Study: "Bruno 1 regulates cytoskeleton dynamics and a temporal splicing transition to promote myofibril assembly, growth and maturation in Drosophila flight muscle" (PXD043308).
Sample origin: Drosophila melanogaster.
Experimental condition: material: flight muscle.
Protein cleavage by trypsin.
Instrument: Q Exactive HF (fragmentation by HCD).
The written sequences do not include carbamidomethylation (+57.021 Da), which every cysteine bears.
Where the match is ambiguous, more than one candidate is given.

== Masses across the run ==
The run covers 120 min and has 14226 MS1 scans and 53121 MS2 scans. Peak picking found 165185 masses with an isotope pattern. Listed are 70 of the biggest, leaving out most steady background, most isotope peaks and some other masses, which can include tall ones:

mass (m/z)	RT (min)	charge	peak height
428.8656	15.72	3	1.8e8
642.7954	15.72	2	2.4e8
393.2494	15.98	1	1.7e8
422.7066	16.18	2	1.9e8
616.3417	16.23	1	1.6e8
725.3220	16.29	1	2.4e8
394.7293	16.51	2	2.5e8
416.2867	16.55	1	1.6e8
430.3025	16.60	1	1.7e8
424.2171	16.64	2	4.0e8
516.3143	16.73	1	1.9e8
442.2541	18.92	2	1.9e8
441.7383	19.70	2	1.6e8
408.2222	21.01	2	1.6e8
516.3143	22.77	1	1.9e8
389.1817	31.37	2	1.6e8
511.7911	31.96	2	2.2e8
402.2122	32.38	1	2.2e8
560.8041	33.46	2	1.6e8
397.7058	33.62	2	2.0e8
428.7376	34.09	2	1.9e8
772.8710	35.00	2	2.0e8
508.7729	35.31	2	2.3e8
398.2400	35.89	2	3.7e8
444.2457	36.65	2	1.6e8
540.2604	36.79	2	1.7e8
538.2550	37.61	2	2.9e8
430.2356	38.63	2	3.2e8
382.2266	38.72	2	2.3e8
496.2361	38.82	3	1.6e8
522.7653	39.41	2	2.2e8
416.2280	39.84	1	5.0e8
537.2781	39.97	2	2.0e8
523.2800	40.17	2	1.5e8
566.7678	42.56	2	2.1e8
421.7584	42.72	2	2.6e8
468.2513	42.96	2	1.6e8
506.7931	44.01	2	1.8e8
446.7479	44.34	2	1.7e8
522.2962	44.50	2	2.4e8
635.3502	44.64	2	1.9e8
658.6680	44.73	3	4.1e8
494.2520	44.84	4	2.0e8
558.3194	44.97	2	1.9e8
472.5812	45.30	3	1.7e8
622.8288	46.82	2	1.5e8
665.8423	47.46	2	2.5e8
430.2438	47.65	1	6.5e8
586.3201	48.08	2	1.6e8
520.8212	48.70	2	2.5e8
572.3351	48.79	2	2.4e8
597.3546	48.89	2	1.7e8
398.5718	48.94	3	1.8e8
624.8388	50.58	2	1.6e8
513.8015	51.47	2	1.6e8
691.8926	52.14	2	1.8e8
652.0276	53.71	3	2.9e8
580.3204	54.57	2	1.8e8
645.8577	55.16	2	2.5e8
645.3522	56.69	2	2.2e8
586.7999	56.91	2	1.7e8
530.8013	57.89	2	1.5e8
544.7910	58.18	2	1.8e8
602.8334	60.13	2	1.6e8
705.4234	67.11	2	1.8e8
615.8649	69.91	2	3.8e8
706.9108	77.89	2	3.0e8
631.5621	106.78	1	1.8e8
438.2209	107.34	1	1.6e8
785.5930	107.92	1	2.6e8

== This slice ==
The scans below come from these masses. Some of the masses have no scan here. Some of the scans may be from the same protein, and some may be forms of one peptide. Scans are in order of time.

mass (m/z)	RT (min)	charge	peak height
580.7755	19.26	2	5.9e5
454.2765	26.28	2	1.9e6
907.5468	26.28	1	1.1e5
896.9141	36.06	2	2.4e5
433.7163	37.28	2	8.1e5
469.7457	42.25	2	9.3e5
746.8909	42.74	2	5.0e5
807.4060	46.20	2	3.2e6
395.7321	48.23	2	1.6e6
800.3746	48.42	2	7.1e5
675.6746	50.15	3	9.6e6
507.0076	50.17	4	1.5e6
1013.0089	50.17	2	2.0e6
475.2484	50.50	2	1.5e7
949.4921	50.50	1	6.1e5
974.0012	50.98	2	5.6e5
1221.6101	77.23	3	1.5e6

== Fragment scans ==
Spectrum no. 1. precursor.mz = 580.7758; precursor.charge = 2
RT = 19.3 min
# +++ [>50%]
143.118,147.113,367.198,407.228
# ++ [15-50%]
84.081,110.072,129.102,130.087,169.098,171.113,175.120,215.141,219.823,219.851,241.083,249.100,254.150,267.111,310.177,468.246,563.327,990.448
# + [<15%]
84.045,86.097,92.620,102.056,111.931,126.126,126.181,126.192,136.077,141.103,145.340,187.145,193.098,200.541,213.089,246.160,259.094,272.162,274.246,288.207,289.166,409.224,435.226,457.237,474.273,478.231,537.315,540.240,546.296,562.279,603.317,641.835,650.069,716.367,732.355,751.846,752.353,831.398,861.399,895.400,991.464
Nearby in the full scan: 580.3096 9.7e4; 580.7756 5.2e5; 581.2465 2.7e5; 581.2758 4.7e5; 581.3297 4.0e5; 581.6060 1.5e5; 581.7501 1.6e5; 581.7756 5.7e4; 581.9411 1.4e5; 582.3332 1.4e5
Peptide: AVEEEEQQAK
Assignment confidence: high
Ion assignments: [(84.045, "immonium E-H2O"), (84.081, "immonium K-NH3"), (102.056, "immonium E"), (129.102, "y1-H2O"), (130.087, "y1-NH3"), (143.118, "a2"), (147.113, "y1"), (171.113, "b2"), (272.162, "a3"), (457.237, "y4-NH3"), (474.273, "y4"), (540.240, "b5-H2O"), (603.317, "y5"), (732.355, "y6"), (861.399, "y7"), (990.448, "y8")]

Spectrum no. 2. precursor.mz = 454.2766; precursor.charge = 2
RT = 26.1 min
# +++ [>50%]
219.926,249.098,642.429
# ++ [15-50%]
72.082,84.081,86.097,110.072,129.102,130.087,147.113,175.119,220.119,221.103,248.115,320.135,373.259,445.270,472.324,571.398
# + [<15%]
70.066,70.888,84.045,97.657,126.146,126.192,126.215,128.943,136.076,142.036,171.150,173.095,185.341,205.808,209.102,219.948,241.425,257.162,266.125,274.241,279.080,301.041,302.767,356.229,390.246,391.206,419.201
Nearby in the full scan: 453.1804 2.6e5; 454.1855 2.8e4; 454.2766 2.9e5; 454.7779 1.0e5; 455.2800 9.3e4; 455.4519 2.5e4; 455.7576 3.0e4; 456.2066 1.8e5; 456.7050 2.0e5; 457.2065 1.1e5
Peptide: QHAVVVVR
Assignment confidence: high
Ion assignments: [(72.082, "immonium V"), (84.045, "immonium Q-NH3"), (110.072, "immonium H"), (175.119, "y1"), (209.102, "int(HA)"), (248.115, "b2-H2O"), (249.098, "b2-NH3"), (257.162, "y2-NH3"), (266.125, "b2"), (320.135, "b3-NH3"), (356.229, "y3-NH3"), (373.259, "y3"), (390.246, "y7(2+)"), (419.201, "b4-NH3"), (445.270, "parent-H2O(2+)"), (472.324, "y4"), (571.398, "y5"), (642.429, "y6")]

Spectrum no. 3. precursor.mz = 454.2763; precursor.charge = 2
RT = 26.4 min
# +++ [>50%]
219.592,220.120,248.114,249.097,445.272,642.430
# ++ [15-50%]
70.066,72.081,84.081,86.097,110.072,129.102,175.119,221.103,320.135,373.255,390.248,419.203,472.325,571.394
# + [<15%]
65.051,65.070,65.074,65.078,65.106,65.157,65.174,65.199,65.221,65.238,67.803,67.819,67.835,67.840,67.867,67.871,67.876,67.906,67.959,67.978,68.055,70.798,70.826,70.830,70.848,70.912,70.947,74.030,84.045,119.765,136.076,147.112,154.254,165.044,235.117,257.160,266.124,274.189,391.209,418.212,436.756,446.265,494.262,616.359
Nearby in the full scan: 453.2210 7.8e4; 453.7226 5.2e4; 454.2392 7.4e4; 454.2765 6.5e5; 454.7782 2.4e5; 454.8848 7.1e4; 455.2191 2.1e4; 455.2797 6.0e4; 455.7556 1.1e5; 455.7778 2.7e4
Same precursor as scan 2 and at about the same time. Shared peaks include scan 2's b2, y1, y3, y4, y5, y6 and y7(2+).
Peptide: QHAVVVVR
Assignment confidence: high
Ion assignments: [(72.081, "immonium V"), (84.045, "immonium Q-NH3"), (110.072, "immonium H"), (175.119, "y1"), (248.114, "b2-H2O"), (249.097, "b2-NH3"), (257.160, "y2-NH3"), (266.124, "b2"), (274.189, "y2"), (320.135, "b3-NH3"), (373.255, "y3"), (390.248, "y7(2+)"), (419.203, "b4-NH3"), (445.272, "parent-H2O(2+)"), (472.325, "y4"), (571.394, "y5"), (616.359, "b6-H2O"), (642.430, "y6")]

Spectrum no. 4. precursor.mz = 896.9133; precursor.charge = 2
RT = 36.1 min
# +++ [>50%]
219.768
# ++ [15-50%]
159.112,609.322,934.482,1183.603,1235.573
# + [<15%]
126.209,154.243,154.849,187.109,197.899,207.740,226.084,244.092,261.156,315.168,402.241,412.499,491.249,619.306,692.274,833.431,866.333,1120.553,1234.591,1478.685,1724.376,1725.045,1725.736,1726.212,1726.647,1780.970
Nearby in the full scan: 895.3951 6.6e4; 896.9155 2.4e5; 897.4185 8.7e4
Peptide: SVQNEDGETTIQTENK
Assignment confidence: high
Ion assignments: [(159.112, "a2"), (187.109, "b2"), (261.156, "y2"), (315.168, "b3"), (491.249, "y4"), (619.306, "y5"), (833.431, "y7"), (934.482, "y8"), (1120.553, "y10"), (1235.573, "y11"), (1478.685, "y13")]

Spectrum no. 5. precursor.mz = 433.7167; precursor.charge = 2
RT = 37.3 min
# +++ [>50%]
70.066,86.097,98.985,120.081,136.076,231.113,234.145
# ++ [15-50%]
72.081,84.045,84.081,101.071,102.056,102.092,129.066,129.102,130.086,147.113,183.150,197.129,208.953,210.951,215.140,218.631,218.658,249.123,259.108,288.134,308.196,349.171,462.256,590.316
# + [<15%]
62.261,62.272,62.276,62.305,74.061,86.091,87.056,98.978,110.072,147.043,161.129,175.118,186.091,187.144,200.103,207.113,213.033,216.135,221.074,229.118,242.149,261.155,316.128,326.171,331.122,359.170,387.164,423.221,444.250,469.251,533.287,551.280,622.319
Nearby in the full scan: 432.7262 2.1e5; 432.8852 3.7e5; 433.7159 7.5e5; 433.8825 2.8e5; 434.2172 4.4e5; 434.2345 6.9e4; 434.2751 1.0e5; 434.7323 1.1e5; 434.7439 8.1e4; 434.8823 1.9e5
Peptide: EFGAIDSK
Assignment confidence: high
Ion assignments: [(84.045, "immonium E-H2O"), (84.081, "immonium K-NH3"), (86.097, "immonium L/I"), (102.056, "a1"), (120.081, "immonium F"), (129.102, "y1-H2O"), (130.086, "y1-NH3"), (147.113, "y1"), (216.135, "y2-H2O"), (234.145, "y2"), (242.149, "int(GAI)"), (249.123, "a2"), (259.108, "b2-H2O"), (316.128, "b3-H2O"), (349.171, "y3"), (387.164, "b4-H2O"), (444.250, "y4-H2O"), (462.256, "y4"), (590.316, "y6")]

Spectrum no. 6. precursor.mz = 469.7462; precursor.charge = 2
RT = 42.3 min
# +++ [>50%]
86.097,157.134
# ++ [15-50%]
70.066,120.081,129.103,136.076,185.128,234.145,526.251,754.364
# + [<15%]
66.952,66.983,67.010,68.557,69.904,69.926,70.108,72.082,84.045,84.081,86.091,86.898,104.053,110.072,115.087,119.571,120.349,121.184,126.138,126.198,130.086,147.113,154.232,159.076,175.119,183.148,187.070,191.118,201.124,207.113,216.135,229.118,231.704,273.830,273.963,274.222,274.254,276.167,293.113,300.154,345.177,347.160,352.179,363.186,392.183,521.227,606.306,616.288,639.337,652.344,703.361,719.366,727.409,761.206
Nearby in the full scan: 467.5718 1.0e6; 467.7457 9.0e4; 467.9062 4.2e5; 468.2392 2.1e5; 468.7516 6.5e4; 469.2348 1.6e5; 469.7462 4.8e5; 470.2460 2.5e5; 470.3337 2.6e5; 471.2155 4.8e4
Peptide: ALDIYESK
Assignment confidence: high
Ion assignments: [(84.045, "immonium E-H2O"), (84.081, "immonium K-NH3"), (86.097, "immonium L/I"), (129.103, "y1-H2O"), (130.086, "y1-NH3"), (136.076, "immonium Y"), (147.113, "y1"), (157.134, "a2"), (185.128, "b2"), (201.124, "int(LD-CO)"), (216.135, "y2-H2O"), (229.118, "int(LD)"), (234.145, "y2"), (293.113, "int(YE)"), (300.154, "b3"), (345.177, "y3-H2O"), (363.186, "y3"), (392.183, "int(DIY)"), (521.227, "int(DIYE)"), (526.251, "y4"), (639.337, "y5"), (754.364, "y6")]

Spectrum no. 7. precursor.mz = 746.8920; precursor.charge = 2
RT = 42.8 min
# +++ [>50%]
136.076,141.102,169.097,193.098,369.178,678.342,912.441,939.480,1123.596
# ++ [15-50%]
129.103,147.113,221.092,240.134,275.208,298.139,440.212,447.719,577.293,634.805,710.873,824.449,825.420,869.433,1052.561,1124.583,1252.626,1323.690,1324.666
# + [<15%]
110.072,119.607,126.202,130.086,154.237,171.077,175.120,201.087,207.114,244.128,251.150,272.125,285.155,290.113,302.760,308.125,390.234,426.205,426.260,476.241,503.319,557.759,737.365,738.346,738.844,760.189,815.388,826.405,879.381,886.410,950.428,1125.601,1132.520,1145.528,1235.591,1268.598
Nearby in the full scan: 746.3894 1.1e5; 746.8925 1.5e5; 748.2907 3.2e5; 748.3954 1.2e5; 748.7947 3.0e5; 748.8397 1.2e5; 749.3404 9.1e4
Peptide: APAEAIDGTYIDKK isolated at M+1
Assignment confidence: high
Ion assignments: [(129.103, "y1-H2O"), (130.086, "y1-NH3"), (136.076, "immonium Y"), (141.102, "a2"), (147.113, "y1"), (169.097, "b2"), (201.087, "int(AE)"), (240.134, "b3"), (244.128, "int(DK)"), (272.125, "int(AEA)"), (275.208, "y2"), (298.139, "int(PAE)"), (369.178, "b4"), (390.234, "y3"), (440.212, "b5"), (503.319, "y4"), (710.873, "y13(2+)"), (824.449, "y7"), (826.405, "b9"), (939.480, "y8"), (1052.561, "y9"), (1123.596, "y10"), (1252.626, "y11"), (1323.690, "y12")]

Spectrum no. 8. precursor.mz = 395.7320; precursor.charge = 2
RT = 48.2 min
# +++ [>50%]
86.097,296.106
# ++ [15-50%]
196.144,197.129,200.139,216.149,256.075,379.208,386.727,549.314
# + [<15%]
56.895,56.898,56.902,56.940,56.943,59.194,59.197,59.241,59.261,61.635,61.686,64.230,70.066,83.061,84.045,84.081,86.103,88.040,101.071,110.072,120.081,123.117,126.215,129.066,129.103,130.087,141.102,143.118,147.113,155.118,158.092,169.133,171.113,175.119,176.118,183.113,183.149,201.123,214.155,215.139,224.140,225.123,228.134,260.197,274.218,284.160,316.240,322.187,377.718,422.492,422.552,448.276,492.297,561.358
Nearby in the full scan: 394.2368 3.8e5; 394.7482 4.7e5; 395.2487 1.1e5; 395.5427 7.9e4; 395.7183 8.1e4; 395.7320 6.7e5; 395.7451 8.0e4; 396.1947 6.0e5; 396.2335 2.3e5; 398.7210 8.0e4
Peptide: QIGLGFR
Assignment confidence: high
Ion assignments: [(84.045, "immonium Q-NH3"), (86.097, "immonium L/I"), (101.071, "a1"), (120.081, "immonium F"), (158.092, "y1-NH3"), (175.119, "y1"), (214.155, "a2"), (224.140, "b2-H2O"), (225.123, "b2-NH3"), (228.134, "int(GLG)"), (322.187, "y2"), (379.208, "y3"), (386.727, "parent-H2O(2+)"), (492.297, "y4"), (549.314, "y5")]

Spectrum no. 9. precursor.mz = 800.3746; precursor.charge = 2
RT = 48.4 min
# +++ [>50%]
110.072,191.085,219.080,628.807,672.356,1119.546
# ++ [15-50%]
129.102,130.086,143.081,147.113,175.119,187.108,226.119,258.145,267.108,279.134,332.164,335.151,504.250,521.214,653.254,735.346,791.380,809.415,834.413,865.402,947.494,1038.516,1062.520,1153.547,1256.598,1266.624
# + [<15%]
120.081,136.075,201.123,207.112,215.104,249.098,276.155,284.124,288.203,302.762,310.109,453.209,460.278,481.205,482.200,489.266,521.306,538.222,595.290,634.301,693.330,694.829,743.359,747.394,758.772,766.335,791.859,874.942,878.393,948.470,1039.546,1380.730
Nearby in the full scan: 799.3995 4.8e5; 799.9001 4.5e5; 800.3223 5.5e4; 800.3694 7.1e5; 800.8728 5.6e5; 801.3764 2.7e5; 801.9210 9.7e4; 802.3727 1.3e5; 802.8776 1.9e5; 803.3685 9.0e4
Peptide: DVEHGDIVTIGECR
Assignment confidence: high
Ion assignments: [(110.072, "immonium H"), (175.119, "y1"), (187.108, "a2"), (201.123, "int(VT)"), (215.104, "b2"), (249.098, "int(EH-H2O)"), (267.108, "int(EH)"), (335.151, "y2"), (453.209, "a4"), (481.205, "b4"), (521.214, "y4"), (538.222, "b5"), (628.807, "y11(2+)"), (634.301, "y5"), (653.254, "b6"), (693.330, "y12(2+)"), (735.346, "y6"), (766.335, "b7"), (791.380, "parent-H2O(2+)"), (791.859, "parent-NH3(2+)"), (834.413, "y7"), (865.402, "b8"), (947.494, "y8"), (1062.520, "y9"), (1119.546, "y10"), (1256.598, "y11")]

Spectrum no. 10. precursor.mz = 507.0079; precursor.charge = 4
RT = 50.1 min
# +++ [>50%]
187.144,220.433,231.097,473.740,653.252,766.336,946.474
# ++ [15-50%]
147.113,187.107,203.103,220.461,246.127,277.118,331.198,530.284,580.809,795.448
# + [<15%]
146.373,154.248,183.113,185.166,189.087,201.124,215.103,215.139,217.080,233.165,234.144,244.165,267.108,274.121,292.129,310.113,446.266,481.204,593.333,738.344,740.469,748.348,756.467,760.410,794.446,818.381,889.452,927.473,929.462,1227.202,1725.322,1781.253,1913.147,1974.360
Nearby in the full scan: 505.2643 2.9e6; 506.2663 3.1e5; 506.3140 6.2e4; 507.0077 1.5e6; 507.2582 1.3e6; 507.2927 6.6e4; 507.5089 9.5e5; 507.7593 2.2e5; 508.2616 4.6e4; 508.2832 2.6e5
Compared with scan 9, this peptide measures about 425.27 Da heavier. Shared peaks include scan 9's b2, b4, b6 and b7. Moved by the same mass: scan 9's y2 to 760.410 (y6 here), y4 to 946.474 (y8 here).
Peptide: DVEHGDIVTIGECRPLSK
Assignment confidence: high
Ion assignments: [(147.113, "y1"), (183.113, "int(VT-H2O)"), (187.107, "a2"), (187.144, "int(TI-CO)"), (201.124, "int(VT)"), (215.103, "b2"), (215.139, "int(TI)"), (234.144, "y2"), (267.108, "int(EH)"), (310.113, "int(HGD)"), (473.740, "y8(2+)"), (481.204, "b4"), (530.284, "y9(2+)"), (580.809, "y10(2+)"), (653.252, "b6"), (738.344, "a7"), (760.410, "y6"), (766.336, "b7"), (889.452, "y7"), (946.474, "y8")]

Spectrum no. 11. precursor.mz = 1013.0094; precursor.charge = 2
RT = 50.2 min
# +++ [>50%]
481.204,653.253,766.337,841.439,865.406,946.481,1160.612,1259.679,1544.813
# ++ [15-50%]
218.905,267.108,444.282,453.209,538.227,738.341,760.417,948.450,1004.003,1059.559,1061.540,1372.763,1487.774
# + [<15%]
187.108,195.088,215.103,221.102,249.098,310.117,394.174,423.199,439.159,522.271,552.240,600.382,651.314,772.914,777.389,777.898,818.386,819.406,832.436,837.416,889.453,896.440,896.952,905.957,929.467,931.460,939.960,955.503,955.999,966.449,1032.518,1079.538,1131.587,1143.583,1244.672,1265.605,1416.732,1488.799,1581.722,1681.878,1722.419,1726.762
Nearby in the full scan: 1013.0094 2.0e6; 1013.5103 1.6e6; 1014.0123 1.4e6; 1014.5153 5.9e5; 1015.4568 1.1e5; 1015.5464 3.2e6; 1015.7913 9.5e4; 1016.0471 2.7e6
Same neutral mass as scan 10, at another charge and at about the same time. Shared peaks include scan 10's b2, b4, b6, b7, y6, y7 and y8.
Peptide: DVEHGDIVTIGECRPLSK
Assignment confidence: high
Ion assignments: [(187.108, "a2"), (195.088, "int(HG)"), (215.103, "b2"), (249.098, "int(EH-H2O)"), (267.108, "int(EH)"), (310.117, "int(HGD)"), (423.199, "int(VEHG)"), (439.159, "int(EHGD)"), (444.282, "y4"), (453.209, "a4"), (481.204, "b4"), (538.227, "b5"), (600.382, "y5"), (653.253, "b6"), (738.341, "a7"), (760.417, "y6"), (766.337, "b7"), (772.914, "y14(2+)"), (832.436, "y15-H2O(2+)"), (837.416, "a8"), (841.439, "y15(2+)"), (865.406, "b8"), (889.453, "y7"), (896.440, "b16(2+)"), (896.952, "y16-H2O(2+)"), (905.957, "y16(2+)"), (939.960, "b17(2+)"), (946.481, "y8"), (948.450, "b9-H2O"), (955.503, "y17(2+)"), (955.999, "y17(2+) 13C"), (966.449, "b9"), (1004.003, "parent-H2O(2+)"), (1059.559, "y9"), (1061.540, "b10-H2O"), (1079.538, "b10"), (1143.583, "y10-NH3"), (1160.612, "y10"), (1259.679, "y11"), (1265.605, "b12"), (1372.763, "y12"), (1487.774, "y13"), (1544.813, "y14"), (1581.722, "b14"), (1681.878, "y15")]

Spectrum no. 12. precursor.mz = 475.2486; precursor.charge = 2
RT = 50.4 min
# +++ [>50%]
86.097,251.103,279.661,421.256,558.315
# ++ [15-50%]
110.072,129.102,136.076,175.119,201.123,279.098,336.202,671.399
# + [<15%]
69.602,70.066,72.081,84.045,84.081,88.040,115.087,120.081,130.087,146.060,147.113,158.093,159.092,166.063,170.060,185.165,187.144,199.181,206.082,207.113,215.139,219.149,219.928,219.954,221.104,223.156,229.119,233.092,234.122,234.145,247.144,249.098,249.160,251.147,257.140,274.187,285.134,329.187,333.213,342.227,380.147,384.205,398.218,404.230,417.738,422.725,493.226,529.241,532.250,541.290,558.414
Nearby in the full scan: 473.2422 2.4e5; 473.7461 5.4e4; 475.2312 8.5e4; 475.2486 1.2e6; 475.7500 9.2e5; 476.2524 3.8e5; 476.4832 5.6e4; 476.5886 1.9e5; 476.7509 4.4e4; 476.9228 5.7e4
Peptide: DYLHFVR
Assignment confidence: high
Ion assignments: [(72.081, "immonium V"), (86.097, "immonium L/I"), (88.040, "a1"), (110.072, "immonium H"), (120.081, "immonium F"), (136.076, "immonium Y"), (158.093, "y1-NH3"), (175.119, "y1"), (219.149, "int(FV-CO)"), (247.144, "int(FV)"), (251.103, "a2"), (257.140, "int(HF-CO)"), (274.187, "y2"), (279.098, "b2"), (279.661, "y4(2+)"), (285.134, "int(HF)"), (336.202, "y5(2+)"), (384.205, "int(HFV)"), (398.218, "int(LHF)"), (404.230, "y3-NH3"), (417.738, "y6(2+)"), (421.256, "y3"), (529.241, "b4"), (541.290, "y4-NH3"), (558.315, "y4"), (671.399, "y5")]

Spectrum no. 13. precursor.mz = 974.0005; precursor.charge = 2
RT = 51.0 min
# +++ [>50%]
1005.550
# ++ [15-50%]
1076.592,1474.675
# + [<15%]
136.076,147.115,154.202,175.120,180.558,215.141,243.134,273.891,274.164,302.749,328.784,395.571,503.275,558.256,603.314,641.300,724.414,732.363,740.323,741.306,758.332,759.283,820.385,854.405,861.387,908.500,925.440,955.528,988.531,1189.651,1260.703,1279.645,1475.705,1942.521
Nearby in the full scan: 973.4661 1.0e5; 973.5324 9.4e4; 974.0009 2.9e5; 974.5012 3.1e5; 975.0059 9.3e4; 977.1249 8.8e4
Peptide: ITNDNEALAPPSPPQNLR
Assignment confidence: high
Ion assignments: [(175.120, "y1"), (215.141, "b2"), (503.275, "y9(2+)"), (558.256, "b5"), (724.414, "y6"), (740.323, "b7-H2O"), (741.306, "b7-NH3"), (758.332, "b7"), (854.405, "b8-NH3"), (908.500, "y8"), (925.440, "b9-NH3"), (988.531, "y9-NH3"), (1005.550, "y9"), (1076.592, "y10"), (1260.703, "y12")]

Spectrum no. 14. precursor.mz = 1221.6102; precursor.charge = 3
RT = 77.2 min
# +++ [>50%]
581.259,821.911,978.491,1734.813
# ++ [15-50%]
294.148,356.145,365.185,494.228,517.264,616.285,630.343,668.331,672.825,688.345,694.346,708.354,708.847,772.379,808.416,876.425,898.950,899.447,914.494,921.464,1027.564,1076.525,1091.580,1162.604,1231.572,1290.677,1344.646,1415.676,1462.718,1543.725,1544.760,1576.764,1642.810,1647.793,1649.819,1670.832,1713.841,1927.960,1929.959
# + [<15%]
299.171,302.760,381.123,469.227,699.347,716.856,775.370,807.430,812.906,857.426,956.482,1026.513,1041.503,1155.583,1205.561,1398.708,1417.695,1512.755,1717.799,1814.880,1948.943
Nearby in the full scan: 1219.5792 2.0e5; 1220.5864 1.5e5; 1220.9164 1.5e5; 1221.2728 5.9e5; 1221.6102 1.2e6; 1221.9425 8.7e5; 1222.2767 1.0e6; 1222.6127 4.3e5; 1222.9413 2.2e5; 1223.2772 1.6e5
Peptide: no confident match

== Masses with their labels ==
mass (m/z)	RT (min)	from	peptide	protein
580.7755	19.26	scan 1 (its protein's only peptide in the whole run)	AVEEEEQQAK	Uncharacterized protein, isoform M (M9PF57) (rests on one peptide)
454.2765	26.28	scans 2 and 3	QHAVVVVR	RpS11-RB
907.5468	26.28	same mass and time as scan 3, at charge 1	QHAVVVVR	RpS11-RB
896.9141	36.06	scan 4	SVQNEDGETTIQTENK	sls
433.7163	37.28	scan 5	EFGAIDSK	Klc
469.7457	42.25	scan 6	ALDIYESK	Klc
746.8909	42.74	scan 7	APAEAIDGTYIDKK isolated at M+1	RpS11-RB
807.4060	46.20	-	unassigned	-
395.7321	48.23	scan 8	QIGLGFR	RpS11-RB
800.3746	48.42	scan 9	DVEHGDIVTIGECR	RpS11-RB
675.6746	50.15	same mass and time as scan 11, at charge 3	DVEHGDIVTIGECRPLSK	RpS11-RB
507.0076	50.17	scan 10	DVEHGDIVTIGECRPLSK	RpS11-RB
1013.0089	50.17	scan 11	DVEHGDIVTIGECRPLSK	RpS11-RB
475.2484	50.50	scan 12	DYLHFVR	RpS11-RB
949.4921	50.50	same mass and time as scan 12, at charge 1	DYLHFVR	RpS11-RB
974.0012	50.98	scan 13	ITNDNEALAPPSPPQNLR	sls
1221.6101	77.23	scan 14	unassigned	-

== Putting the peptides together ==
- Scans 2, 3, 7, 8, 9, 10, 11 and 12: 6 peptides of Small ribosomal subunit protein uS17 (RpS11-RB, C4JD65). These scans cover residues 19-26, 41-61, 93-99 and 121-138 of its 160 residues.
- Scans 4 and 13: 2 peptides of Titin (sls, M9PEA0). These scans cover residues 12007-12022 and 18197-18214 of its 18468 residues.
- Scans 5 and 6: 2 peptides of Kinesin light chain (Klc, P46824). These scans cover residues 338-345 and 388-395 of its 508 residues.